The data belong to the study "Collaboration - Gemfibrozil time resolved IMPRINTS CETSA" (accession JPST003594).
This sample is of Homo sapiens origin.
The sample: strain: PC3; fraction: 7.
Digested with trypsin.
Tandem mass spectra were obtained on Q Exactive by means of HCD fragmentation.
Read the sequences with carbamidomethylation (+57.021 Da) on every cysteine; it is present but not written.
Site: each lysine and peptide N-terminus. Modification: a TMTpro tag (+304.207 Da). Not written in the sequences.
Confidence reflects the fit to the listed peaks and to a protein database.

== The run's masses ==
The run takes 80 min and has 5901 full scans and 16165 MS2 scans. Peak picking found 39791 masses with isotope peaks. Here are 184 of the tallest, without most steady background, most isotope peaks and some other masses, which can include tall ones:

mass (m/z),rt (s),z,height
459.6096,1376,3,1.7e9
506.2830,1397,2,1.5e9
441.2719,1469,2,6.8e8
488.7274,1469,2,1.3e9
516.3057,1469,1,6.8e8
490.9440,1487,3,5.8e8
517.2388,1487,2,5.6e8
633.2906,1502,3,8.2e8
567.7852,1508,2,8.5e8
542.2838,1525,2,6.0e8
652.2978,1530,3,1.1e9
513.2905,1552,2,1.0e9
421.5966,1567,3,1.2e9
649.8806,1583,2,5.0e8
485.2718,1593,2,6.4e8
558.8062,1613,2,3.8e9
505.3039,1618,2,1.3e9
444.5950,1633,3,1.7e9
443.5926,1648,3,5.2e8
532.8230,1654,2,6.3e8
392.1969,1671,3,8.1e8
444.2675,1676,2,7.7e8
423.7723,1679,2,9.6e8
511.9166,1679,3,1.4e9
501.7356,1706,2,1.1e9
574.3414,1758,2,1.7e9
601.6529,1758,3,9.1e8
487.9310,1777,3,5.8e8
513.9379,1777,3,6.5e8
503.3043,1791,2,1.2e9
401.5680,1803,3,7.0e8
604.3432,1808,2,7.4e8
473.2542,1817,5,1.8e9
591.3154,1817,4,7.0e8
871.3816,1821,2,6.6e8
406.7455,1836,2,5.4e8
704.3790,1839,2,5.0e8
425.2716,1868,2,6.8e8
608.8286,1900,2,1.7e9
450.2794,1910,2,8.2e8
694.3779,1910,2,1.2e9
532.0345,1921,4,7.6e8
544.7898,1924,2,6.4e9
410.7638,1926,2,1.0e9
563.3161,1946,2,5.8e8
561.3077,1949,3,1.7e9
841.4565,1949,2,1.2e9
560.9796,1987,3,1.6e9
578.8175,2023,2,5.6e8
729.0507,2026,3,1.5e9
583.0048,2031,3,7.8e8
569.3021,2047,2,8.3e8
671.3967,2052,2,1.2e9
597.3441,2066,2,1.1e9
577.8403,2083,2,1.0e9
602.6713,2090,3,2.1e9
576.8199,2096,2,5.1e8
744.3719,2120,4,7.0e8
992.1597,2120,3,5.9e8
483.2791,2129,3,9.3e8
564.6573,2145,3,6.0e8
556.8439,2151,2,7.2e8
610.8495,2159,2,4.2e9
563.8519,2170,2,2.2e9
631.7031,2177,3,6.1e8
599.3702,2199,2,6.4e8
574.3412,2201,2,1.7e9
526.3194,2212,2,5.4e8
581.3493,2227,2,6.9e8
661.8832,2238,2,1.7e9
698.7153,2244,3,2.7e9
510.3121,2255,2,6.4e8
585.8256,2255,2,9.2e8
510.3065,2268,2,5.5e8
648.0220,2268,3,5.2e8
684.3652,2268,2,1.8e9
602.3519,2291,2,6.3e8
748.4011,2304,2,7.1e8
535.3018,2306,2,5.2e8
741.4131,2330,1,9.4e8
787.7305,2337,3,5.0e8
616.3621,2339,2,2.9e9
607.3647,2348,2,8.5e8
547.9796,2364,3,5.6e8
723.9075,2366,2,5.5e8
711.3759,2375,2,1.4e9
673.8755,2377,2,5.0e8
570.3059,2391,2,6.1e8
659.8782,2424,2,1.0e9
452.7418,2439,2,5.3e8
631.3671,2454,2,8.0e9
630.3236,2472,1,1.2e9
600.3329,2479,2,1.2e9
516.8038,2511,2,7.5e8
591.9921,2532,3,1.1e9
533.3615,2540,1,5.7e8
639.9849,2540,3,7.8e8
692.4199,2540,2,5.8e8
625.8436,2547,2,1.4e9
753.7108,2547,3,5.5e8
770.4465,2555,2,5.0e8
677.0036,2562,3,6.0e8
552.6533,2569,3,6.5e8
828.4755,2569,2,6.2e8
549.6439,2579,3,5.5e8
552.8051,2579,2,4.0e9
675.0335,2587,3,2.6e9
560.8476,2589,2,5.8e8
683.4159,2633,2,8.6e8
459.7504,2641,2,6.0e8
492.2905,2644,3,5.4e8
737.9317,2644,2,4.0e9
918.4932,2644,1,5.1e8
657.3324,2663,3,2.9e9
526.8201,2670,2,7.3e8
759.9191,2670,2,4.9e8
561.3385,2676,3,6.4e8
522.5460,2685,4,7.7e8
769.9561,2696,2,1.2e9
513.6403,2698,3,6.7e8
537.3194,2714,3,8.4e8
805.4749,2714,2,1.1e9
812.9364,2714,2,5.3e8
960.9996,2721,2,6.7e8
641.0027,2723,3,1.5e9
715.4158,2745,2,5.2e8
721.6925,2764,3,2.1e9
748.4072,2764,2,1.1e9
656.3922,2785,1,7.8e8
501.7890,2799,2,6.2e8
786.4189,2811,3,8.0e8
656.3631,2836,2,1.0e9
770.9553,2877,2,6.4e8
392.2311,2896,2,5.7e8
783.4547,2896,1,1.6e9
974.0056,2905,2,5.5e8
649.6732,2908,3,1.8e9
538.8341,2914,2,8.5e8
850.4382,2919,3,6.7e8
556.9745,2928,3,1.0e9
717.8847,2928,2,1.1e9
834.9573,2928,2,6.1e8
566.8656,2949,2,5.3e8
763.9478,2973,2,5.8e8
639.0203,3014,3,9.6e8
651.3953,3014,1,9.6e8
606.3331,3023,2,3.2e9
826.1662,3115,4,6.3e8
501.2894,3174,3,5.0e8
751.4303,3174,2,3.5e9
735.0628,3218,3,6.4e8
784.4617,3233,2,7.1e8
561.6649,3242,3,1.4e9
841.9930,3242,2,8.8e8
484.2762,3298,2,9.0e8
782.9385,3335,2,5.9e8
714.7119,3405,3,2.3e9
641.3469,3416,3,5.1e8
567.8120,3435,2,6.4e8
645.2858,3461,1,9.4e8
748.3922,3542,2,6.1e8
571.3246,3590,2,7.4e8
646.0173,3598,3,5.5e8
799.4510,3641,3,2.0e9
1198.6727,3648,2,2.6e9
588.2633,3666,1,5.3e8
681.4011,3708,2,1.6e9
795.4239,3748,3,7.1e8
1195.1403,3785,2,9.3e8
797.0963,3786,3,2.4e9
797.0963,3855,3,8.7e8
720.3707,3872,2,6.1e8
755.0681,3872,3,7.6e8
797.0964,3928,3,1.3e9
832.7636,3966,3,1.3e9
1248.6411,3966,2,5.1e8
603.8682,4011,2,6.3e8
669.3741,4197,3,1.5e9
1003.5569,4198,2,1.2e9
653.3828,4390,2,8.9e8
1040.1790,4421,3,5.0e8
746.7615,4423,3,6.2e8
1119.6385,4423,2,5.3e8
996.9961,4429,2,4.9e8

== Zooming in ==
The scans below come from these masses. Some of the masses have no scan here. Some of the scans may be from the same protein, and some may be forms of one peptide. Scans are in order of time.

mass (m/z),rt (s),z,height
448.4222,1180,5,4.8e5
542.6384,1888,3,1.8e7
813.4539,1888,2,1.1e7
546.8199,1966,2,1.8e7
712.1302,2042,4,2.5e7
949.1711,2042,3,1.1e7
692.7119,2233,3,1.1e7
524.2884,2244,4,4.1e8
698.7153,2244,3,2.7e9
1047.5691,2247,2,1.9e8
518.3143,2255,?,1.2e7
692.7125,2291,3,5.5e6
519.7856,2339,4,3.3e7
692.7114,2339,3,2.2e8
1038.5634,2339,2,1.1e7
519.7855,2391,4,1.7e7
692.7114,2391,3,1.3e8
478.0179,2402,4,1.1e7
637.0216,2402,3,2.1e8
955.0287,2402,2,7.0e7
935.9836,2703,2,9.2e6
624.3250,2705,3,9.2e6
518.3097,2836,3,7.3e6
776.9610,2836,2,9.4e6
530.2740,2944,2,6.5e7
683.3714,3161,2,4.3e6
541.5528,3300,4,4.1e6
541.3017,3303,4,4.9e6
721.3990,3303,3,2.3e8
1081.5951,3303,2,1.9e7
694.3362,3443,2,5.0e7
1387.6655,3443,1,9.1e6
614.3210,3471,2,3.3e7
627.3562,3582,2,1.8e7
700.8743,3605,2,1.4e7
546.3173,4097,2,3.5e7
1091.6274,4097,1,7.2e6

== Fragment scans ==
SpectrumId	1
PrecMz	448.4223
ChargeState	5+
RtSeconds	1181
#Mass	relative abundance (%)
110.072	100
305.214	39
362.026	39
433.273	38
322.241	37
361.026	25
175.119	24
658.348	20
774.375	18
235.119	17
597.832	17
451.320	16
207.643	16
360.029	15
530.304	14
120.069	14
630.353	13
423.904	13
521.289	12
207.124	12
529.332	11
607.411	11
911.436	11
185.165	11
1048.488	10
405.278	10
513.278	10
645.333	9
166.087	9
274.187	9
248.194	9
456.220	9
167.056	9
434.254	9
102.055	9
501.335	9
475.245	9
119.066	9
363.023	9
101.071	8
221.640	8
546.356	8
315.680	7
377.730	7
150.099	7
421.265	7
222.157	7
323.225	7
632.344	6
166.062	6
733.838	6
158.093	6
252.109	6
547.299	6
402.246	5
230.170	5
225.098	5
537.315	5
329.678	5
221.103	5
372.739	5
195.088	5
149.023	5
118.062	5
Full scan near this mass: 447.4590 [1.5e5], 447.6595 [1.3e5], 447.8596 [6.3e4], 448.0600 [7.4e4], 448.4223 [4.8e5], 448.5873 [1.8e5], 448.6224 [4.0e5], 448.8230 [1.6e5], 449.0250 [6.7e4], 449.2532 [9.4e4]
Likeliest peptide: QLVM(ox)NHM(ox)HHEDQQVR
How sure: near certain
Marked peaks: {"110.07": "imm. H", "305.21": "tag ion", "433.27": "b1+", "175.12": "y1+", "774.38": "y6+", "530.30": "y4+", "529.33": "b2-NH3+", "911.44": "y7+", "1048.49": "y8+", "405.28": "a1+", "513.28": "y4-NH3+", "645.33": "y5+", "274.19": "y2+", "456.22": "y7++", "102.06": "imm. E", "101.07": "imm. Q", "546.36": "b2+", "158.09": "y1-NH3+", "402.25": "y3+"}

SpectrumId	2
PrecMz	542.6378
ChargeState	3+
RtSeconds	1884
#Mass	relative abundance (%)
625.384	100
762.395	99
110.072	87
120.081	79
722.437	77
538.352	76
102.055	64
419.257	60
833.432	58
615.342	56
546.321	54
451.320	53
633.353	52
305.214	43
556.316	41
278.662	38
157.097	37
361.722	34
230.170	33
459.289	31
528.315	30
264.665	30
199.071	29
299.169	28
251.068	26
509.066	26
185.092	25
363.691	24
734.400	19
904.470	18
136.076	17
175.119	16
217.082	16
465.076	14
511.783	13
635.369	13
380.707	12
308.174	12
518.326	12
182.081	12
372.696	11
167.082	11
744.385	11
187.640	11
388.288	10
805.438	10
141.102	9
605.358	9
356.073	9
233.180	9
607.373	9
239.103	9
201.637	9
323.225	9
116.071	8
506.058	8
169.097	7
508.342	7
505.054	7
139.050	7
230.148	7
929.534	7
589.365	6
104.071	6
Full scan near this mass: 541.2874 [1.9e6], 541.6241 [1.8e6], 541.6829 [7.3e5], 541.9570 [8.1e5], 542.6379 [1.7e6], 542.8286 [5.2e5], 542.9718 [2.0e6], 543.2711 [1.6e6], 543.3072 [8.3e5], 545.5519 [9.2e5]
Likeliest peptide: PGSSEAAPSSK
How sure: near certain
Marked peaks: {"625.38": "y3+", "762.40": "b5+", "722.44": "y4+", "538.35": "y2+", "102.06": "imm. E", "833.43": "b6+", "615.34": "b4-H2O+", "546.32": "b3+", "451.32": "y1+", "633.35": "b4+", "305.21": "tag ion", "157.10": "int. PS-CO", "361.72": "y4++", "459.29": "b2+", "528.32": "b3-H2O+", "199.07": "int. SE-H2O", "185.09": "int. PS", "734.40": "a5+", "904.47": "b7+", "217.08": "int. SE", "518.33": "a3+", "167.08": "int. PS-H2O", "744.39": "b5-H2O+", "805.44": "a6+", "141.10": "int. AP-CO", "605.36": "a4+", "607.37": "y3-H2O+", "169.10": "int. AP"}

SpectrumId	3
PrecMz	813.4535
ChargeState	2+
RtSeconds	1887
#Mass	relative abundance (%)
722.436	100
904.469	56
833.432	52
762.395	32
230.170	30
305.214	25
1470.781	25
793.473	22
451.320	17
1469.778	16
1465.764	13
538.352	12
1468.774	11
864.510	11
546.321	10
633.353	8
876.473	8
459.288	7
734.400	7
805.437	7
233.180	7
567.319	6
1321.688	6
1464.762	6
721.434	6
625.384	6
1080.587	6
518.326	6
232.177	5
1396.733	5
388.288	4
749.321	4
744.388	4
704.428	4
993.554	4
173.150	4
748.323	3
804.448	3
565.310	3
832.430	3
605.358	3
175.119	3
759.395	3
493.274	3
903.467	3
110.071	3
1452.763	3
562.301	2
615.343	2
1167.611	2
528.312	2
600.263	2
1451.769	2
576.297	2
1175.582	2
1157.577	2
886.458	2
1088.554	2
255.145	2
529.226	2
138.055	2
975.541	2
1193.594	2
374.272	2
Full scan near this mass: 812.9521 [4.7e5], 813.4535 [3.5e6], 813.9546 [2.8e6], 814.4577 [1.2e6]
Same neutral mass as scan 2, in a different charge state and at about the same time. The peaks in common include that scan's b4+, b5+, b6+, b7+, y1+, y2+, y3+ and y4+.
Likeliest peptide: PGSSEAAPSSK
How sure: near certain
Marked peaks: {"722.44": "y4+", "904.47": "b7+", "833.43": "b6+", "762.40": "b5+", "305.21": "tag ion", "793.47": "y5+", "451.32": "y1+", "538.35": "y2+", "864.51": "y6+", "546.32": "b3+", "633.35": "b4+", "876.47": "a7+", "459.29": "b2+", "734.40": "a5+", "805.44": "a6+", "625.38": "y3+", "1080.59": "y8+", "518.33": "a3+", "744.39": "b5-H2O+", "704.43": "y4-H2O+", "993.55": "y7+", "804.45": "prec-H2O++", "605.36": "a4+", "615.34": "b4-H2O+", "1167.61": "y9+", "528.31": "b3-H2O+", "1175.58": "b10+", "1157.58": "b10-H2O+", "886.46": "b7-H2O+", "1088.55": "b9+", "975.54": "y7-H2O+", "374.27": "a1+"}

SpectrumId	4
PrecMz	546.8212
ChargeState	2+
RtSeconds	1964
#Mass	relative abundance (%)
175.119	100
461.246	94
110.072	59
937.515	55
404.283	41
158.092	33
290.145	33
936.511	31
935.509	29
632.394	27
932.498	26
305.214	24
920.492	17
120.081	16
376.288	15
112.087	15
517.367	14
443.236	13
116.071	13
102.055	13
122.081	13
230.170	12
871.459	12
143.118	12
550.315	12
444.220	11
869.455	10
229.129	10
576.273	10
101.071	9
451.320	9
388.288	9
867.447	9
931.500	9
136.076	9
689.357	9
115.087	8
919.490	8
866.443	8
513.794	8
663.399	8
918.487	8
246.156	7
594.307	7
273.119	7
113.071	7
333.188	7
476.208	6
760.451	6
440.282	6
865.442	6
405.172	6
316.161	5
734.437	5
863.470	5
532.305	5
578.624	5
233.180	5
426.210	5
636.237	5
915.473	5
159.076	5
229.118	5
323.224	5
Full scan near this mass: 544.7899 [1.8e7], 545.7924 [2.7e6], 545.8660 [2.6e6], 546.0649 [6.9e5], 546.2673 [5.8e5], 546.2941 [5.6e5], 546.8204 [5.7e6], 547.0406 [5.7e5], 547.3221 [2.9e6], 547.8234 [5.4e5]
Likeliest peptide: VLDQSAR
How sure: near certain
Marked peaks: {"175.12": "y1+", "461.25": "y4+", "404.28": "b1+", "158.09": "y1-NH3+", "632.39": "b3+", "305.21": "tag ion", "376.29": "a1+", "112.09": "imm. R-NH3", "517.37": "b2+", "443.24": "y4-H2O+", "444.22": "y4-NH3+", "229.13": "y2-NH3+", "576.27": "y5+", "101.07": "imm. Q", "689.36": "y6+", "246.16": "y2+", "333.19": "y3+", "760.45": "b4+", "316.16": "y3-NH3+", "159.08": "int. SA", "229.12": "int. LD"}

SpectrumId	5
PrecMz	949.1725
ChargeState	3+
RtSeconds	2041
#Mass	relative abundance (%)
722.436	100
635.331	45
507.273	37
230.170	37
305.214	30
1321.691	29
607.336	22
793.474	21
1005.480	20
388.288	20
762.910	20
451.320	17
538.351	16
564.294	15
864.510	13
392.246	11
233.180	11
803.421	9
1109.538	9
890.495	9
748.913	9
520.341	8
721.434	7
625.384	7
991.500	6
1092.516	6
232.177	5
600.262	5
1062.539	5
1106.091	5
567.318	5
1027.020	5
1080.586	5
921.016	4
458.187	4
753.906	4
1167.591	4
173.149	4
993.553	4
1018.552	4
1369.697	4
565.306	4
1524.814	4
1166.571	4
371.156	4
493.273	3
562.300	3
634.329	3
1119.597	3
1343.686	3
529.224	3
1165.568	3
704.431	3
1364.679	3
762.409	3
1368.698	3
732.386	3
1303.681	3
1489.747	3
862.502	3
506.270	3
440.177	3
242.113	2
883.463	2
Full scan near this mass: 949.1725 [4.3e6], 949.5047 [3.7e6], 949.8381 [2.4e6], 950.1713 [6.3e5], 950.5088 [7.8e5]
Against scan 3, the neutral mass is about 1219.60 Da heavier. The peaks in common include scan 3's y1+, y2+, y3+, y4+, y5+, y6+, y7+ and y8+.
Likeliest peptide: SDGAPASDSKPGSSEAAPSSK
How sure: near certain
Marked peaks: {"722.44": "y4+", "635.33": "b4+", "507.27": "b2+", "305.21": "tag ion", "1321.69": "y11+", "607.34": "a4+", "793.47": "y5+", "1005.48": "b8+", "762.91": "b10++", "451.32": "y1+", "538.35": "y2+", "564.29": "b3+", "864.51": "y6+", "392.25": "b1+", "803.42": "b6+", "890.50": "int. PASDSK", "520.34": "y2-H2O+", "625.38": "y3+", "991.50": "b15++", "1092.52": "b9+", "1062.54": "b17++", "1106.09": "y17++", "1027.02": "b16++", "1080.59": "y8+", "921.02": "y13++", "458.19": "int. PASDS", "753.91": "b10-H2O++", "993.55": "y7+", "1524.81": "b10+", "371.16": "int. PASD", "529.22": "int. PGSSEA", "704.43": "y4-H2O+", "732.39": "b5+", "1303.68": "y11-H2O+", "242.11": "int. PGS", "883.46": "b13++"}

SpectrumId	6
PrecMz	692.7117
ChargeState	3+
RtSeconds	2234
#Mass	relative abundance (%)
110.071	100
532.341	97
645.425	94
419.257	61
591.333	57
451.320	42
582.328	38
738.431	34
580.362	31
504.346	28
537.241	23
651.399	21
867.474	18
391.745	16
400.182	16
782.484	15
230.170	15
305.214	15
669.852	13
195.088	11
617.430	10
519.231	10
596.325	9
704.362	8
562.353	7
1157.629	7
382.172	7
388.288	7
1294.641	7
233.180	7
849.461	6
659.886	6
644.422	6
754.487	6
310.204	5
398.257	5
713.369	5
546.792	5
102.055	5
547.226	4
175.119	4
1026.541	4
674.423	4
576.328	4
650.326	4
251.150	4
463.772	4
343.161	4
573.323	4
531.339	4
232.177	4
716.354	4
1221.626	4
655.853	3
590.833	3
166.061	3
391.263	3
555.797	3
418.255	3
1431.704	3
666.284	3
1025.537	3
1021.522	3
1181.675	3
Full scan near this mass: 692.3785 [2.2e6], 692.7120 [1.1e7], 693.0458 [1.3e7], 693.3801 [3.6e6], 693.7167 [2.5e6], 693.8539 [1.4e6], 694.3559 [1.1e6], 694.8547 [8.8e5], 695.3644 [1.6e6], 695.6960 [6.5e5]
Likeliest peptide: NIIHGSDS(-h2o)VESAEK
How sure: toss-up
Other contenders: NIIHGSD(-h2o)SVESAEK, long shot; NIIHGS(-h2o)DSVESAEK, long shot
Same sequence; the site is what is uncertain.
Marked peaks for the leading candidate: {"110.07": "imm. H", "532.34": "b2+", "645.43": "b3+", "419.26": "b1+", "451.32": "y1+", "738.43": "y4+", "580.36": "y2+", "504.35": "a2+", "651.40": "y3+", "867.47": "y5+", "391.75": "b4++", "782.48": "b4+", "305.21": "tag ion", "669.85": "b10++", "195.09": "int. HG", "617.43": "a3+", "596.33": "b9-H2O++", "704.36": "b11-H2O++", "562.35": "y2-H2O+", "1294.64": "y10+", "849.46": "y5-H2O+", "754.49": "a4+", "713.37": "b11++", "546.79": "b8-H2O++", "102.06": "imm. E", "251.15": "int. IH", "463.77": "b6++", "716.35": "y11++", "391.26": "a1+", "555.80": "b8++", "1431.70": "y11+"}

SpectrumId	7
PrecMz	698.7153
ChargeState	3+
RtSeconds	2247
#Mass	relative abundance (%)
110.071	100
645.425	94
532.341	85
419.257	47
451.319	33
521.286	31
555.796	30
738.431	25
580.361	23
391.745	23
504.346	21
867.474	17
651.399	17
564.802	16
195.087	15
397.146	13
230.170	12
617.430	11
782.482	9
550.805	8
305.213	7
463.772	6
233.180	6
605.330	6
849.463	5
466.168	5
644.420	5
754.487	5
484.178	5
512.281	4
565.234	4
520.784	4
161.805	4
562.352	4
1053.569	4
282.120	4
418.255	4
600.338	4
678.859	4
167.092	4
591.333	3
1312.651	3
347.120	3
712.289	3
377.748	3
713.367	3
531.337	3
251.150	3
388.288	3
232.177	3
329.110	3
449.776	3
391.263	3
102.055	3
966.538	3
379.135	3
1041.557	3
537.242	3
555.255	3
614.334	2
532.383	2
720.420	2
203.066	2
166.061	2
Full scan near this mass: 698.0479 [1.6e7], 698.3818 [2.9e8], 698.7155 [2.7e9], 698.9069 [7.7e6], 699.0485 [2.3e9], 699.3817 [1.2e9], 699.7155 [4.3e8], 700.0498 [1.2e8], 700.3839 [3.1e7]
Likeliest peptide: NIIHGSDSVESAEK
How sure: near certain
Marked peaks: {"110.07": "imm. H", "645.43": "b3+", "532.34": "b2+", "419.26": "b1+", "451.32": "y1+", "521.29": "b7++", "555.80": "b8-H2O++", "738.43": "y4+", "580.36": "y2+", "391.75": "b4++", "504.35": "a2+", "867.47": "y5+", "651.40": "y3+", "564.80": "b8++", "195.09": "int. HG", "397.15": "int. HGSD", "617.43": "a3+", "782.48": "b4+", "305.21": "tag ion", "463.77": "b6++", "605.33": "b9-H2O++", "849.46": "y5-H2O+", "754.49": "a4+", "512.28": "b7-H2O++", "562.35": "y2-H2O+", "1053.57": "y7+", "282.12": "int. HGS", "678.86": "b10++", "167.09": "int. HG-CO", "1312.65": "y10+", "347.12": "int. GSDS", "713.37": "b11-H2O++", "251.15": "int. IH", "391.26": "a1+", "102.06": "imm. E", "966.54": "y6+", "1041.56": "b7+", "614.33": "b9++", "720.42": "y4-H2O+", "203.07": "int. SD"}

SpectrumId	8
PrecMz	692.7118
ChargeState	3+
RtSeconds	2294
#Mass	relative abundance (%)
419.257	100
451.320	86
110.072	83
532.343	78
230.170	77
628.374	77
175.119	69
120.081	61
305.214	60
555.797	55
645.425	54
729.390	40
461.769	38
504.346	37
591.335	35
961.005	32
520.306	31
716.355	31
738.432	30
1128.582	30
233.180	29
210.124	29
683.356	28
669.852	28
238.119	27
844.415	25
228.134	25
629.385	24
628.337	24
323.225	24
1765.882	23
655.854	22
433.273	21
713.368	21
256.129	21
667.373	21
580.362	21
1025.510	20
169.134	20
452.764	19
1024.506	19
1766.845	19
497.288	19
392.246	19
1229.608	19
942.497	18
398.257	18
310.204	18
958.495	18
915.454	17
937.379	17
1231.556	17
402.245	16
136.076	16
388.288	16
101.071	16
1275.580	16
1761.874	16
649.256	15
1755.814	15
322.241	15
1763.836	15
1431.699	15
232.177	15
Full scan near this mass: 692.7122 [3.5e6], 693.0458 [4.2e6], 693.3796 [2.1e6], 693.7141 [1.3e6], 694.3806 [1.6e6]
Likeliest peptide: NIIHGS(-h2o)DSVESAEK
How sure: long shot
Other contenders: NIIHGSDS(-h2o)VESAEK, long shot; NIIHGSD(-h2o)SVESAEK, long shot
Same sequence; the site is what is uncertain.
Marked peaks for the leading candidate: {"419.26": "b1+", "451.32": "y1+", "110.07": "imm. H", "532.34": "b2+", "305.21": "tag ion", "555.80": "b8++", "645.43": "b3+", "504.35": "a2+", "716.36": "y11++", "738.43": "y4+", "669.85": "b10++", "713.37": "b11++", "580.36": "y2+", "1431.70": "y11+"}

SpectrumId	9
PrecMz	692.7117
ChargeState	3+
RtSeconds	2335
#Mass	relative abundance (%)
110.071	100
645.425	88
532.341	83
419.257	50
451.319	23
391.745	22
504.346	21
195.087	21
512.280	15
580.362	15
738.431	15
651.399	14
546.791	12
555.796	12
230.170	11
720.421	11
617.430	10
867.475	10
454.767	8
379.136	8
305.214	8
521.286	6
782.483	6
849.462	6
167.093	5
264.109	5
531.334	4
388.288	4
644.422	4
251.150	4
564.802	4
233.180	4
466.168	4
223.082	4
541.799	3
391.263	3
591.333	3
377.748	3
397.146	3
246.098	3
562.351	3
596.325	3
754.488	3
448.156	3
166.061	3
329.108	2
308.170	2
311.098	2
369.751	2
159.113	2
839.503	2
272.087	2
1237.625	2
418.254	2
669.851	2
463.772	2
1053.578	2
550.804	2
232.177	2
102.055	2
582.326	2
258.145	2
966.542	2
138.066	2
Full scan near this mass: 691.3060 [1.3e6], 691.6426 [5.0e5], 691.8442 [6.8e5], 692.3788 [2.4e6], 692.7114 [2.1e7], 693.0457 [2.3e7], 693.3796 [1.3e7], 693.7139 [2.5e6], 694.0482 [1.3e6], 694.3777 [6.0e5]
Compared with scan 7, the neutral mass is about 18.01 Da lighter. Shared peaks include that scan's b4++, y1+, y2+, y3+, y4+, y5+, y6+ and y7+. Moved by the same mass, divided by the ion's charge: that scan's b6++ to 454.77, b7++ to 512.28, b8++ to 555.80, b10++ to 669.85.
Likeliest peptide: NIIHGS(-h2o)DSVESAEK
How sure: toss-up
Other contenders: NIIHGSD(-h2o)SVESAEK, long shot; NIIHGSDS(-h2o)VESAEK, long shot
Same sequence; the site is what is uncertain.
Marked peaks for the leading candidate: {"110.07": "imm. H", "645.43": "b3+", "532.34": "b2+", "419.26": "b1+", "451.32": "y1+", "391.75": "b4++", "504.35": "a2+", "195.09": "int. HG", "512.28": "b7++", "580.36": "y2+", "738.43": "y4+", "651.40": "y3+", "546.79": "b8-H2O++", "555.80": "b8++", "720.42": "y4-H2O+", "617.43": "a3+", "867.48": "y5+", "454.77": "b6++", "379.14": "int. HGS(-h2o)D", "305.21": "tag ion", "782.48": "b4+", "849.46": "y5-H2O+", "167.09": "int. HG-CO", "264.11": "int. HGS(-h2o)", "251.15": "int. IH", "391.26": "a1+", "246.10": "int. HGS(-h2o)-H2O", "562.35": "y2-H2O+", "596.33": "b9-H2O++", "754.49": "a4+", "329.11": "int. GS(-h2o)DS", "308.17": "int. IHG", "839.50": "b5+", "272.09": "int. S(-h2o)DS", "1237.63": "y9+", "669.85": "b10++", "1053.58": "y7+", "102.06": "imm. E", "966.54": "y6+"}

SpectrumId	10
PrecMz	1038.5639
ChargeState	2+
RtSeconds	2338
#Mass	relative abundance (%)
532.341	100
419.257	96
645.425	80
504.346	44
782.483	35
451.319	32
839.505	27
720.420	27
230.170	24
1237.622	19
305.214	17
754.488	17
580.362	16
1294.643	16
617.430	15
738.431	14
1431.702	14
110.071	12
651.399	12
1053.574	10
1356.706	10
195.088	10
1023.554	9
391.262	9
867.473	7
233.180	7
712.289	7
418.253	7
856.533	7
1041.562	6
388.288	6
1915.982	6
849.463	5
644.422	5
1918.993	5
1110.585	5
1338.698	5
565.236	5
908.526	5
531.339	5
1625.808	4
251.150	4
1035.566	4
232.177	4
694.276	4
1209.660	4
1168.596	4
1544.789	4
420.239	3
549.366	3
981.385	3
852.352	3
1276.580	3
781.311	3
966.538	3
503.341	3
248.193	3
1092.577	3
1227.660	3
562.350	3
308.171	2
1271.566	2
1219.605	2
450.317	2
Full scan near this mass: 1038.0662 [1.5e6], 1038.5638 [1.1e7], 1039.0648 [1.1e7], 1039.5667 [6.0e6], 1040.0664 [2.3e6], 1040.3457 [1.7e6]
Relative to scan 7, this peptide measures about 18.01 Da lighter. The peaks in common include that scan's b4+, y1+, y2+, y3+, y4+, y5+, y6+ and y7+. Moved by the same mass: that scan's b7+ to 1023.55, y10+ to 1294.64.
Likeliest peptide: NIIHGS(-h2o)DSVESAEK
How sure: very likely
Marked peaks: {"532.34": "b2+", "419.26": "b1+", "645.43": "b3+", "504.35": "a2+", "782.48": "b4+", "451.32": "y1+", "839.51": "b5+", "720.42": "y4-H2O+", "1237.62": "y9+", "305.21": "tag ion", "754.49": "a4+", "580.36": "y2+", "1294.64": "y10+", "617.43": "a3+", "738.43": "y4+", "1431.70": "y11+", "110.07": "imm. H", "651.40": "y3+", "1053.57": "y7+", "195.09": "int. HG", "1023.55": "b7+", "391.26": "a1+", "867.47": "y5+", "849.46": "y5-H2O+", "1110.59": "b8+", "1338.70": "b10+", "908.53": "b6+", "1625.81": "b13+", "251.15": "int. IH", "1035.57": "y7-H2O+", "1209.66": "b9+", "1168.60": "y8+", "1544.79": "y12+", "966.54": "y6+", "1092.58": "b8-H2O+", "562.35": "y2-H2O+", "308.17": "int. IHG", "1219.61": "y9-H2O+"}

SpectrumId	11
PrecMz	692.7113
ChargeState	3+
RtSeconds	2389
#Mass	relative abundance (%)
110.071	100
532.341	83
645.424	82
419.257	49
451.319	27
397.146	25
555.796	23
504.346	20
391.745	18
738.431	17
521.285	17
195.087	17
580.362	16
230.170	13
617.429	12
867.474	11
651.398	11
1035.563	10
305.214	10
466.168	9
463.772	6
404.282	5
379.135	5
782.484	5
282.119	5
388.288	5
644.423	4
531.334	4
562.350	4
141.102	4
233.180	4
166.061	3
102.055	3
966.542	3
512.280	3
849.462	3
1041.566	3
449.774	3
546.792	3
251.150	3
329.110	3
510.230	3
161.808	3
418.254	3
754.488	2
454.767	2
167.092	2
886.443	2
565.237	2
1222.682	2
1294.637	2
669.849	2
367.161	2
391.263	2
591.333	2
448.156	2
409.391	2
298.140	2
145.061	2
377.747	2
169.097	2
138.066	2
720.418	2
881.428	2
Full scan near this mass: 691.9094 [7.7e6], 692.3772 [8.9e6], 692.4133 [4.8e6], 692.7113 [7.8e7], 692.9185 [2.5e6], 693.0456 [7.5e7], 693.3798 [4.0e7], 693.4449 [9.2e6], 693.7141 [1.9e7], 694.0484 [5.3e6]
Same neutral mass as scan 10, in a different charge state. A modification may sit on another residue here, which would move the fragments between the two sites. Recurring here: that scan's b4+, y1+, y2+, y3+, y4+, y5+, y6+ and y10+.
Likeliest peptide: NIIHGSDS(-h2o)VESAEK
How sure: very likely
Marked peaks: {"110.07": "imm. H", "532.34": "b2+", "645.42": "b3+", "419.26": "b1+", "451.32": "y1+", "397.15": "int. HGSD", "555.80": "b8++", "504.35": "a2+", "391.75": "b4++", "738.43": "y4+", "521.29": "b7++", "195.09": "int. HG", "580.36": "y2+", "617.43": "a3+", "867.47": "y5+", "651.40": "y3+", "1035.56": "y7+", "305.21": "tag ion", "463.77": "b6++", "782.48": "b4+", "282.12": "int. HGS", "562.35": "y2-H2O+", "141.10": "int. S(-h2o)V-CO", "102.06": "imm. E", "966.54": "y6+", "512.28": "b7-H2O++", "849.46": "y5-H2O+", "1041.57": "b7+", "546.79": "b8-H2O++", "251.15": "int. IH", "329.11": "int. GSDS(-h2o)", "754.49": "a4+", "454.77": "b6-H2O++", "167.09": "int. HG-CO", "1294.64": "y10+", "669.85": "b10++", "391.26": "a1+", "298.14": "int. S(-h2o)VE", "145.06": "int. GS", "169.10": "int. S(-h2o)V", "720.42": "y4-H2O+"}

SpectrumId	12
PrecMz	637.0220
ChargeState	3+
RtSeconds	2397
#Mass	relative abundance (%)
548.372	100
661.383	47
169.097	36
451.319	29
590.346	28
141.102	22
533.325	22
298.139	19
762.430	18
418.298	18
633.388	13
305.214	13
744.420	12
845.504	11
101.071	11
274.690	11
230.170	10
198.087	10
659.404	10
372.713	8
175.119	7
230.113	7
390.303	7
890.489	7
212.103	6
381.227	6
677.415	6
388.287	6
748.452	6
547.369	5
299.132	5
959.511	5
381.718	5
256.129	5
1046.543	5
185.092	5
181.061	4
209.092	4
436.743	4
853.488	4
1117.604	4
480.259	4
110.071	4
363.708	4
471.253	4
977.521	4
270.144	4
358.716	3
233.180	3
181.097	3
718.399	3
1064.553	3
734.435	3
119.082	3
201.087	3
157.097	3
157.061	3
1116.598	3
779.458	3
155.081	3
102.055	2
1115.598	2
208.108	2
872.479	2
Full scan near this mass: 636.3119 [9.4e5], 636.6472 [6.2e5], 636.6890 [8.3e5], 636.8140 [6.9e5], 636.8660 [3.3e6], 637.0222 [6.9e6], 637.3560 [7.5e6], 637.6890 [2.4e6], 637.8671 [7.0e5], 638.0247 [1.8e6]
Likeliest peptide: IDGATQSSPAEPK
How sure: near certain
Marked peaks: {"548.37": "y2+", "661.38": "b4+", "169.10": "int. PA", "451.32": "y1+", "590.35": "b3+", "141.10": "int. PA-CO", "533.33": "b2+", "298.14": "int. PAE", "762.43": "b5+", "418.30": "b1+", "633.39": "a4+", "305.21": "tag ion", "744.42": "b5-H2O+", "845.50": "y5+", "101.07": "imm. Q", "274.69": "y2++", "659.40": "y3-H2O+", "230.11": "int. TQ", "390.30": "a1+", "890.49": "b6+", "212.10": "int. TQ-H2O", "677.42": "y3+", "748.45": "y4+", "959.51": "b7-H2O+", "256.13": "int. SPA", "1046.54": "b8-H2O+", "185.09": "int. SP", "977.52": "b7+", "1064.55": "b8+", "734.44": "a5+", "201.09": "int. AE", "157.10": "int. SP-CO", "102.06": "imm. E", "872.48": "b6-H2O+"}

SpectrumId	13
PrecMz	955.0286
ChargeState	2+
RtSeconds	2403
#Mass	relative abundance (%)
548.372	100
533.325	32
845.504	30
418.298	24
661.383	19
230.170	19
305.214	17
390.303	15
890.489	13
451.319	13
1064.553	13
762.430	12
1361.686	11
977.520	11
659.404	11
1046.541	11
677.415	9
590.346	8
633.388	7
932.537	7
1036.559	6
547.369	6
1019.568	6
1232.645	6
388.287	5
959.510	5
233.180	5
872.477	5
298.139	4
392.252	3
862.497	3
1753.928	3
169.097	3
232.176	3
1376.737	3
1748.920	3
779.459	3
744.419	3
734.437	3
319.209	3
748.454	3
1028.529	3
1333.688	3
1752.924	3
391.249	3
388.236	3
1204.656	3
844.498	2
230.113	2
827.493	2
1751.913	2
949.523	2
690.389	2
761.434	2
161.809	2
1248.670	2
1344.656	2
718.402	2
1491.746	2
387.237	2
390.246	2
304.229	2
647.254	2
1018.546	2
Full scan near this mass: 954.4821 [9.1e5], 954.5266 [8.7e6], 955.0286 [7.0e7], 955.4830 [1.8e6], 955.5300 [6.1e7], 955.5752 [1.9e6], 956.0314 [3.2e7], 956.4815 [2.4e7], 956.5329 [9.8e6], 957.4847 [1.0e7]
The same neutral mass as scan 12, in a different charge state and at about the same time. Recurring here: scan 12's b6+, b7+, b8+, y1+, y2+, y3+, y4+ and y5+.
Likeliest peptide: IDGATQSSPAEPK
How sure: near certain
Marked peaks: {"548.37": "y2+", "533.33": "b2+", "845.50": "y5+", "418.30": "b1+", "661.38": "b4+", "305.21": "tag ion", "390.30": "a1+", "890.49": "b6+", "451.32": "y1+", "1064.55": "b8+", "762.43": "b5+", "1361.69": "b11+", "977.52": "b7+", "659.40": "y3-H2O+", "1046.54": "b8-H2O+", "677.42": "y3+", "590.35": "b3+", "633.39": "a4+", "932.54": "y6+", "1036.56": "a8+", "1019.57": "y7+", "1232.65": "b10+", "959.51": "b7-H2O+", "872.48": "b6-H2O+", "298.14": "int. PAE", "862.50": "a6+", "169.10": "int. PA", "1376.74": "y11+", "744.42": "b5-H2O+", "734.44": "a5+", "748.45": "y4+", "1333.69": "a11+", "230.11": "int. TQ", "827.49": "y5-H2O+", "949.52": "a7+", "1248.67": "y9+", "1344.66": "b11-NH3+", "1491.75": "y12+"}

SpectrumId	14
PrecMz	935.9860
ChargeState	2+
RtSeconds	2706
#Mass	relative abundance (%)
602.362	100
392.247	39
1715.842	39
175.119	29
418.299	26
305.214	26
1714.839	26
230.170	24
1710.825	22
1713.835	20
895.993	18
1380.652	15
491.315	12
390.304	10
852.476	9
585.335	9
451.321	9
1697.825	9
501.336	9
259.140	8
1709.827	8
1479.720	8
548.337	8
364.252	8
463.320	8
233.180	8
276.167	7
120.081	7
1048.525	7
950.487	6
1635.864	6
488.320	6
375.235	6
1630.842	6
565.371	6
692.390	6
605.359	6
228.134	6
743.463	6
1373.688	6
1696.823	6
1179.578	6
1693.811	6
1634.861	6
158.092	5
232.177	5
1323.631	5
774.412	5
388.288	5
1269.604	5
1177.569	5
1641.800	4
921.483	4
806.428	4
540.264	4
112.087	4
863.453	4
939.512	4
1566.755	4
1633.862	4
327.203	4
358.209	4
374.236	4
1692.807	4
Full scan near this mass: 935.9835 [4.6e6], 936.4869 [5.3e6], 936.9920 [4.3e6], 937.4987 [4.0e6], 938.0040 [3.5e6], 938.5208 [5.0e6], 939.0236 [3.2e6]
Likeliest peptide: SVGGSGGGSFGDNLVTR
How sure: near certain
Marked peaks: {"602.36": "y5+", "392.25": "b1+", "175.12": "y1+", "305.21": "tag ion", "1380.65": "y15+", "491.32": "b2+", "585.34": "y5-NH3+", "259.14": "y2-NH3+", "1479.72": "y16+", "548.34": "b3+", "364.25": "a1+", "463.32": "a2+", "276.17": "y2+", "120.08": "imm. F", "950.49": "b9+", "488.32": "y4+", "375.24": "y3+", "692.39": "b5+", "605.36": "b4+", "228.13": "int. NL", "1179.58": "y12+", "158.09": "y1-NH3+", "1323.63": "y14+", "774.41": "y7+", "1269.60": "b12+", "921.48": "y8+", "806.43": "b7+", "112.09": "imm. R-NH3", "863.45": "b8+", "327.20": "int. NLV", "358.21": "y3-NH3+"}

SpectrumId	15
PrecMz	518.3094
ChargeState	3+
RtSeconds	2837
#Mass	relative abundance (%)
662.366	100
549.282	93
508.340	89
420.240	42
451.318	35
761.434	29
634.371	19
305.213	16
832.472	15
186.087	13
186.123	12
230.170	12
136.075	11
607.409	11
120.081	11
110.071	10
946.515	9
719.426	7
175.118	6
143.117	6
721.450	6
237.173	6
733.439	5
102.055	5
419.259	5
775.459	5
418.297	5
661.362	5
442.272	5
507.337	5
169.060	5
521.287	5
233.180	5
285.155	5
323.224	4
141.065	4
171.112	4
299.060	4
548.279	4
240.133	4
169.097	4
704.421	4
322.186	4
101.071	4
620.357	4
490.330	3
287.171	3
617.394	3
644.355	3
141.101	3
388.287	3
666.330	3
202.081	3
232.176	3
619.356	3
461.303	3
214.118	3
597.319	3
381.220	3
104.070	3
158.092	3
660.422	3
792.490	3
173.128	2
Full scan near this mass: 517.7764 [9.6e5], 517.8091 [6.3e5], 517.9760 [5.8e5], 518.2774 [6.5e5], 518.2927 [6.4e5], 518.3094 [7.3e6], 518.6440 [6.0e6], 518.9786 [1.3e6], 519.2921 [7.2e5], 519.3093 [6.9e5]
Likeliest peptide: N(deam)EIVANVGK
How sure: near certain
Marked peaks: {"662.37": "b3+", "549.28": "b2+", "508.34": "y2+", "420.24": "b1+", "451.32": "y1+", "761.43": "b4+", "634.37": "a3+", "305.21": "tag ion", "832.47": "b5+", "186.09": "int. AN", "186.12": "int. NV-CO", "607.41": "y3+", "946.52": "b6+", "143.12": "int. VA-CO", "721.45": "y4+", "733.44": "a4+", "102.06": "imm. E", "775.46": "y5-NH3+", "521.29": "a2+", "285.16": "int. VAN", "171.11": "int. VA", "704.42": "y4-NH3+", "490.33": "y2-H2O+", "644.36": "b3-H2O+", "214.12": "int. NV", "158.09": "int. AN-CO", "792.49": "y5+"}

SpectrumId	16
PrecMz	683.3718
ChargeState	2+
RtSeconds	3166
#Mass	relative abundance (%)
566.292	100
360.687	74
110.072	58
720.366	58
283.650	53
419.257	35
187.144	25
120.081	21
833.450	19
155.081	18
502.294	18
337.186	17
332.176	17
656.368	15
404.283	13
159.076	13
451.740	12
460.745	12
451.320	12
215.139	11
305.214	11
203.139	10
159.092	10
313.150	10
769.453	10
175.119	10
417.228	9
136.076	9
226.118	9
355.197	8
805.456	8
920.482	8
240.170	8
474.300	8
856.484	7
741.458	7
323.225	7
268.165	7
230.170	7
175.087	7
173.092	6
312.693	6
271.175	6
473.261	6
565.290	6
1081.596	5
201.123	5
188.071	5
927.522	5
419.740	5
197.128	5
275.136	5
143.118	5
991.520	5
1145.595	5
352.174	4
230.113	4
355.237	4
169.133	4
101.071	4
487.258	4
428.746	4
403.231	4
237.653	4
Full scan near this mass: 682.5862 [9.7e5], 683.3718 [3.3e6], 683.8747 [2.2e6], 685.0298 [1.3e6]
Likeliest peptide: NM(ox)PGLSAATLA
How sure: near certain
Marked peaks: {"566.29": "b2+", "720.37": "b4+", "419.26": "b1+", "833.45": "b5+", "502.29": "b2-CH4SO+", "656.37": "b4-CH4SO+", "305.21": "tag ion", "203.14": "y2+", "769.45": "b5-CH4SO+", "355.20": "int. PGLS", "805.46": "a5+", "920.48": "b6+", "856.48": "b6-CH4SO+", "268.17": "int. PGL", "927.52": "b7-CH4SO+", "991.52": "b7+", "1145.60": "b9-H2O+", "230.11": "int. SAA"}

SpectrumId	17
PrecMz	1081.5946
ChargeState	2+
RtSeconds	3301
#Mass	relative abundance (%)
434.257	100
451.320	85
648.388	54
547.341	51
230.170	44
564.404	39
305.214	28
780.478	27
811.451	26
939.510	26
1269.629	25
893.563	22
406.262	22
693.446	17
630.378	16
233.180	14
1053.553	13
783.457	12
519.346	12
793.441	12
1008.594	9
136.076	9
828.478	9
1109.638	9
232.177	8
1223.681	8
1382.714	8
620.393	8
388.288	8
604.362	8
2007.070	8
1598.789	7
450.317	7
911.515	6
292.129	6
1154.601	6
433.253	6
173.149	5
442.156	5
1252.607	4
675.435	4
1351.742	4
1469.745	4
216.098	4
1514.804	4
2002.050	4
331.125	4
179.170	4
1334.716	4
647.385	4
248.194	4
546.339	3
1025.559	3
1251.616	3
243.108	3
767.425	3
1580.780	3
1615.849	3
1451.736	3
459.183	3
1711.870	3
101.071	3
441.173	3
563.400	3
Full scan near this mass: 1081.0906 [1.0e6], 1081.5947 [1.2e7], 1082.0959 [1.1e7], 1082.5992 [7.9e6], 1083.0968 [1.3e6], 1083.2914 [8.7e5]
Likeliest peptide: ELTYQNTDLSEIK
How sure: near certain
Marked peaks: {"434.26": "b1+", "451.32": "y1+", "648.39": "b3+", "547.34": "b2+", "564.40": "y2+", "305.21": "tag ion", "780.48": "y4+", "811.45": "b4+", "939.51": "b5+", "1269.63": "b8+", "893.56": "y5+", "406.26": "a1+", "693.45": "y3+", "630.38": "b3-H2O+", "1053.55": "b6+", "783.46": "a4+", "519.35": "a2+", "793.44": "b4-H2O+", "1008.59": "y6+", "136.08": "imm. Y", "1109.64": "y7+", "1223.68": "y8+", "1382.71": "b9+", "620.39": "a3+", "1598.79": "b11+", "911.52": "a5+", "292.13": "int. YQ", "1154.60": "b7+", "1252.61": "b8-NH3+", "675.44": "y3-H2O+", "1351.74": "y9+", "1469.75": "b10+", "216.10": "int. NT", "1514.80": "y10+", "331.13": "int. NTD", "1334.72": "y9-NH3+", "1025.56": "a6+", "1251.62": "b8-H2O+", "243.11": "int. QN", "1580.78": "b11-H2O+", "1615.85": "y11+", "1451.74": "b10-H2O+", "459.18": "int. QNTD", "1711.87": "b12+", "101.07": "imm. Q"}

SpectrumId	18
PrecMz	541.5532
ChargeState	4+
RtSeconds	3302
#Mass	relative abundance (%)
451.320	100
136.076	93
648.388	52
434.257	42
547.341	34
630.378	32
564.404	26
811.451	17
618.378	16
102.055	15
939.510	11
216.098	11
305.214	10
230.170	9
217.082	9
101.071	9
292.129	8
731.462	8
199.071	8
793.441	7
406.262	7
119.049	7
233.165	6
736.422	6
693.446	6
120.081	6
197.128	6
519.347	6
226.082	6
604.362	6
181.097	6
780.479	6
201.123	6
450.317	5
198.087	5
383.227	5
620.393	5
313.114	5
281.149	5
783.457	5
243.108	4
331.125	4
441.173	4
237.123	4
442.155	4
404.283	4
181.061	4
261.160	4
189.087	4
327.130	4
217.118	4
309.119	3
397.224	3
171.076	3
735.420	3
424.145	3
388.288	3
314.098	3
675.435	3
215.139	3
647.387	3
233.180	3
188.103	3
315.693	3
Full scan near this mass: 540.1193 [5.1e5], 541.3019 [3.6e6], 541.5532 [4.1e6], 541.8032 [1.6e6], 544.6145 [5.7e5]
Likeliest peptide: ELTYQNTDLSEIK with an M+1 precursor
How sure: near certain
Marked peaks: {"451.32": "y1+", "136.08": "imm. Y", "648.39": "b3+", "434.26": "b1+", "547.34": "b2+", "630.38": "b3-H2O+", "564.40": "y2+", "811.45": "b4+", "102.06": "imm. E", "939.51": "b5+", "216.10": "int. NT", "305.21": "tag ion", "217.08": "int. TD", "101.07": "imm. Q", "292.13": "int. YQ", "199.07": "int. TD-H2O", "793.44": "b4-H2O+", "406.26": "a1+", "693.45": "y3+", "197.13": "int. LT-H2O", "519.35": "a2+", "780.48": "y4+", "201.12": "int. LS", "198.09": "int. NT-H2O", "620.39": "a3+", "313.11": "int. NTD-H2O", "783.46": "a4+", "243.11": "int. QN", "331.13": "int. NTD", "189.09": "int. TD-CO", "675.44": "y3-H2O+", "215.14": "int. LT", "188.10": "int. NT-CO"}

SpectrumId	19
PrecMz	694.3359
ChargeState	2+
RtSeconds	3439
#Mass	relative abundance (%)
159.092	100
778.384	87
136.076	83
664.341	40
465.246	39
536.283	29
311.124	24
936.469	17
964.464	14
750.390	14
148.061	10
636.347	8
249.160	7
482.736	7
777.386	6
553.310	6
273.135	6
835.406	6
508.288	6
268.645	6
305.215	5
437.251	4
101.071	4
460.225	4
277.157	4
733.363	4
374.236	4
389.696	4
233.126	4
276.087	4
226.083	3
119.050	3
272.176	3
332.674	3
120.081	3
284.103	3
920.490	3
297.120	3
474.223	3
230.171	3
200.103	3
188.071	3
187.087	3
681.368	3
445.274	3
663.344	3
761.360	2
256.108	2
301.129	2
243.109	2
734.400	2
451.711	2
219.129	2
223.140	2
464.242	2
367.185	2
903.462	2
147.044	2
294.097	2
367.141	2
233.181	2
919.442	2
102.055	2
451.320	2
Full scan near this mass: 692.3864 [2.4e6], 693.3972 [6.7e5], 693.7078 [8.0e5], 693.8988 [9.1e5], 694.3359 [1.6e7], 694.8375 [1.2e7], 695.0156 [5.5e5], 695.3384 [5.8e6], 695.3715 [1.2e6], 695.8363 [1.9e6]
Likeliest peptide: CAQNWIYE
How sure: near certain
Marked peaks: {"159.09": "imm. W", "778.38": "b4+", "136.08": "imm. Y", "664.34": "b3+", "465.25": "b1+", "536.28": "b2+", "311.12": "y2+", "936.47": "a5+", "964.46": "b5+", "750.39": "a4+", "148.06": "y1+", "636.35": "a3+", "249.16": "int. IY-CO", "273.14": "int. NW-CO", "508.29": "a2+", "305.22": "tag ion", "437.25": "a1+", "101.07": "imm. Q", "277.16": "int. IY", "200.10": "int. AQ", "761.36": "b4-NH3+", "301.13": "int. NW", "243.11": "int. QN", "102.06": "imm. E"}

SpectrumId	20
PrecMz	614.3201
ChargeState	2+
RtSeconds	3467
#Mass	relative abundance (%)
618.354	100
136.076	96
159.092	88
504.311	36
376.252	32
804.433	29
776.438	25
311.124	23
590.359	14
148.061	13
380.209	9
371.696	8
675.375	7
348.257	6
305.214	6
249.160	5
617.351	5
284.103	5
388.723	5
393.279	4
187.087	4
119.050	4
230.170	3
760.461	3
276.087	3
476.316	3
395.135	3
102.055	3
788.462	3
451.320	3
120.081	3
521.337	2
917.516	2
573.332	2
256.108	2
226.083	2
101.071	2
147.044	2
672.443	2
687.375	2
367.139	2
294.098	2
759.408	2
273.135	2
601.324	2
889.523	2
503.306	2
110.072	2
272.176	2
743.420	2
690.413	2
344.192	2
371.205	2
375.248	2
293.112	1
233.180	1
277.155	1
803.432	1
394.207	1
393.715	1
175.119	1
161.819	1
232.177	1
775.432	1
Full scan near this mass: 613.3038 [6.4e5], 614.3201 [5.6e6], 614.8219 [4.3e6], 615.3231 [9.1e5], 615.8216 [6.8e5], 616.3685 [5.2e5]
Against scan 19, the neutral mass is about 160.03 Da lighter. The peaks in common include that scan's y1+ and y2+. Moved by the same mass: scan 19's b2+ to 376.25 (b1+ here), b3+ to 504.31 (b2+ here), b4+ to 618.35 (b3+ here), b5+ to 804.43 (b4+ here).
Likeliest peptide: AQNWIYE
How sure: very likely
Marked peaks: {"618.35": "b3+", "136.08": "imm. Y", "159.09": "imm. W", "504.31": "b2+", "376.25": "b1+", "804.43": "b4+", "776.44": "a4+", "311.12": "y2+", "590.36": "a3+", "148.06": "y1+", "348.26": "a1+", "305.21": "tag ion", "249.16": "int. IY-CO", "476.32": "a2+", "102.06": "imm. E", "917.52": "b5+", "101.07": "imm. Q", "601.32": "b3-NH3+", "889.52": "a5+", "293.11": "y2-H2O+", "277.16": "int. IY"}

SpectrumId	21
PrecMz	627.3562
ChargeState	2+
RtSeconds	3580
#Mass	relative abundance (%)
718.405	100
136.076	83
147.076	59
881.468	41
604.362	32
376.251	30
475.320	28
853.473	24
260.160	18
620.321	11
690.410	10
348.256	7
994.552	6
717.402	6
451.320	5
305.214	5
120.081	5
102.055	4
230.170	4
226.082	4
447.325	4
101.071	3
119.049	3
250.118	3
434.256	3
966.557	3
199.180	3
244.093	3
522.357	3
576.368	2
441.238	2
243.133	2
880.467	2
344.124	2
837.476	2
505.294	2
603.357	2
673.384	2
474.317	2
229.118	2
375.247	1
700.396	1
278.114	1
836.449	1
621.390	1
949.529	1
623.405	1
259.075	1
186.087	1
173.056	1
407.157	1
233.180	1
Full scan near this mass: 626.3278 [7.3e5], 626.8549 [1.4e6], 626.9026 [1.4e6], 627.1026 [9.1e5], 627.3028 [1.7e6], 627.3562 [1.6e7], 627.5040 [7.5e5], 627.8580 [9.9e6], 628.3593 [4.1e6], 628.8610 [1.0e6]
Likeliest peptide: AVENYLIQ
How sure: near certain
Marked peaks: {"718.41": "b4+", "136.08": "imm. Y", "147.08": "y1+", "881.47": "b5+", "604.36": "b3+", "376.25": "b1+", "475.32": "b2+", "853.47": "a5+", "260.16": "y2+", "690.41": "a4+", "348.26": "a1+", "994.55": "b6+", "305.21": "tag ion", "102.06": "imm. E", "226.08": "int. EN-H2O", "447.33": "a2+", "101.07": "imm. Q", "250.12": "int. NY-CO", "966.56": "a6+", "244.09": "int. EN", "576.37": "a3+", "243.13": "y2-NH3+", "229.12": "int. VE", "700.40": "b4-H2O+", "278.11": "int. NY", "407.16": "int. ENY"}

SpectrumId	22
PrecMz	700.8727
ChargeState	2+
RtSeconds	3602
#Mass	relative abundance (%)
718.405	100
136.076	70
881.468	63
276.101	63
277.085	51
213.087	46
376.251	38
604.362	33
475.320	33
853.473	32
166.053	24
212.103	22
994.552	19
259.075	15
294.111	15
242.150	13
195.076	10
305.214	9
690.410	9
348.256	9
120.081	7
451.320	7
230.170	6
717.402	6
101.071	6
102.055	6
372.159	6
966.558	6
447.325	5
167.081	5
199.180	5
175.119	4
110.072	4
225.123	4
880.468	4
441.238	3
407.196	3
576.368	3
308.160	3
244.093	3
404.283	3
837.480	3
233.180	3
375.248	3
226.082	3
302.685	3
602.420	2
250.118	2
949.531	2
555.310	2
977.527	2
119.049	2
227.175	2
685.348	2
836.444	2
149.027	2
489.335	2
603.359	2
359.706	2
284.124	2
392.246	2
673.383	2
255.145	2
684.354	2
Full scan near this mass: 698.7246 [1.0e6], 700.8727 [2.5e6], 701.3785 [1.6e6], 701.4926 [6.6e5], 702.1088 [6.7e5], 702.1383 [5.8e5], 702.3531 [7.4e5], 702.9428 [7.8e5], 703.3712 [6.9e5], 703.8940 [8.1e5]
Compared with scan 21, the neutral mass is about 147.03 Da heavier. Recurring here: that scan's b1+, b2+, b3+, b4+, b5+ and b6+. Moved by the same mass: scan 21's y1+ to 294.11 (y2+ here), y2+ to 407.20 (y3+ here).
Likeliest peptide: AVENYLIQM(ox)
How sure: near certain
Marked peaks: {"718.41": "b4+", "136.08": "imm. Y", "881.47": "b5+", "276.10": "y2-H2O+", "277.09": "y2-NH3+", "376.25": "b1+", "604.36": "b3+", "475.32": "b2+", "853.47": "a5+", "166.05": "y1+", "994.55": "b6+", "294.11": "y2+", "242.15": "int. IQ", "305.21": "tag ion", "690.41": "a4+", "348.26": "a1+", "101.07": "imm. Q", "102.06": "imm. E", "966.56": "a6+", "447.33": "a2+", "199.18": "int. LI-CO", "407.20": "y3+", "576.37": "a3+", "244.09": "int. EN", "226.08": "int. EN-H2O", "977.53": "b6-NH3+", "227.18": "int. LI"}

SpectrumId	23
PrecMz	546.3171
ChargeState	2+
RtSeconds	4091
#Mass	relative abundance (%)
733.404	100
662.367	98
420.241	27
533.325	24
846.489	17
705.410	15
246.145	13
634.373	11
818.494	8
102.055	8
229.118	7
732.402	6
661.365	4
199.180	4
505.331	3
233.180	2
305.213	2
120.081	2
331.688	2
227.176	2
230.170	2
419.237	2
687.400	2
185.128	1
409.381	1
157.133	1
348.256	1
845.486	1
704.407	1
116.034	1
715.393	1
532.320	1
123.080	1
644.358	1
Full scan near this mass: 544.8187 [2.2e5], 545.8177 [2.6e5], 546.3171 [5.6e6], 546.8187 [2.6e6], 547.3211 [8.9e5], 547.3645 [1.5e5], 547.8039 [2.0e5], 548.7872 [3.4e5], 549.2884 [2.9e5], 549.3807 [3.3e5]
Likeliest peptide: DLEALLN
How sure: near certain
Marked peaks: {"733.40": "b4+", "662.37": "b3+", "420.24": "b1+", "533.33": "b2+", "846.49": "b5+", "705.41": "a4+", "246.15": "y2+", "634.37": "a3+", "818.49": "a5+", "102.06": "imm. E", "229.12": "y2-NH3+", "199.18": "int. LL-CO", "505.33": "a2+", "305.21": "tag ion", "227.18": "int. LL", "185.13": "int. AL", "157.13": "int. AL-CO", "116.03": "y1-NH3+", "715.39": "b4-H2O+", "644.36": "b3-H2O+"}

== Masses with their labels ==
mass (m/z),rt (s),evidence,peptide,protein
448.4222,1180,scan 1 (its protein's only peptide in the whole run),QLVM(ox)NHM(ox)HHEDQQVR,ATP6V1H (rests on one peptide)
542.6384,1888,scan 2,PGSSEAAPSSK,BASP1
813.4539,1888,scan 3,PGSSEAAPSSK,BASP1
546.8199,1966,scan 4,VLDQSAR,PDCD5
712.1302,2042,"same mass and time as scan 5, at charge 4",SDGAPASDSKPGSSEAAPSSK,BASP1
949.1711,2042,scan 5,SDGAPASDSKPGSSEAAPSSK,BASP1
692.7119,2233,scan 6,NIIHGSDS(-h2o)VESAEK (site uncertain),NME1
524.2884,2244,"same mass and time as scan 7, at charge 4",NIIHGSDSVESAEK,NME1
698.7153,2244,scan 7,NIIHGSDSVESAEK,NME1
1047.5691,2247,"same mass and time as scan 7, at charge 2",NIIHGSDSVESAEK,NME1
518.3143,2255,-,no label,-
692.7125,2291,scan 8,NIIHGS(-h2o)DSVESAEK (site uncertain),NME1
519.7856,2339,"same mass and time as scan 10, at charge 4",NIIHGS(-h2o)DSVESAEK,NME1
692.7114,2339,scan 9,NIIHGS(-h2o)DSVESAEK (site uncertain),NME1
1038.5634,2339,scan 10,NIIHGS(-h2o)DSVESAEK,NME1
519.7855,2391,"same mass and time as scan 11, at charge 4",NIIHGSDS(-h2o)VESAEK,NME1
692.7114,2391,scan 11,NIIHGSDS(-h2o)VESAEK,NME1
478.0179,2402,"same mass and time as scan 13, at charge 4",IDGATQSSPAEPK,LRRFIP1
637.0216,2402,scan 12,IDGATQSSPAEPK,LRRFIP1
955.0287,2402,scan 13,IDGATQSSPAEPK,LRRFIP1
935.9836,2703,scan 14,SVGGSGGGSFGDNLVTR,LMNA
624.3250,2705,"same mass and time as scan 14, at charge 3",SVGGSGGGSFGDNLVTR,LMNA
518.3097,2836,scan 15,N(deam)EIVANVGK,LRRFIP1
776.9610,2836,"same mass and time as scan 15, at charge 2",N(deam)EIVANVGK,LRRFIP1
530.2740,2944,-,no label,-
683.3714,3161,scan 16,NM(ox)PGLSAATLA,LRRFIP1
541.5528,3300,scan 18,ELTYQNTDLSEIK with an M+1 precursor,LRRFIP1
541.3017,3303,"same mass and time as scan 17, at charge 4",ELTYQNTDLSEIK,LRRFIP1
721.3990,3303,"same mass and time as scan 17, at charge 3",ELTYQNTDLSEIK,LRRFIP1
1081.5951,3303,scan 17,ELTYQNTDLSEIK,LRRFIP1
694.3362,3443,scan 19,CAQNWIYE,NME1
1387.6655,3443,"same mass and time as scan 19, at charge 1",CAQNWIYE,NME1
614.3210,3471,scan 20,AQNWIYE,NME1
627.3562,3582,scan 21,AVENYLIQ,PDCD5
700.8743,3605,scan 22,AVENYLIQM(ox),PDCD5
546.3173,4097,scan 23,DLEALLN,LMNA
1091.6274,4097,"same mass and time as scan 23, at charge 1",DLEALLN,LMNA

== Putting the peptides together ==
- Scans 2, 3 and 5: 2 peptides of Brain acid soluble protein 1 (BASP1, P80723). These scans cover residues 164-184 of its 227 residues.
- Scans 4, 21 and 22: 3 peptides of Programmed cell death protein 5 (PDCD5, O14737). These scans cover residues 47-53 and 69-77 of its 125 residues.
- Scans 6, 7, 8, 9, 10, 11, 19 and 20: 3 peptides of Nucleoside diphosphate kinase A (NME1, P15531). These scans cover residues 115-128 and 145-152 of its 152 residues.
- Scans 12, 13, 15, 16, 17 and 18: 4 peptides of Leucine-rich repeat flightless-interacting protein 1 (LRRFIP1, Q32MZ4). These scans cover residues 99-109, 306-314, 594-606 and 707-719 of its 808 residues.
- Scans 14 and 23: 2 peptides of Prelamin-A/C (LMNA, P02545). These scans cover residues 136-142 and 628-644 of its 664 residues.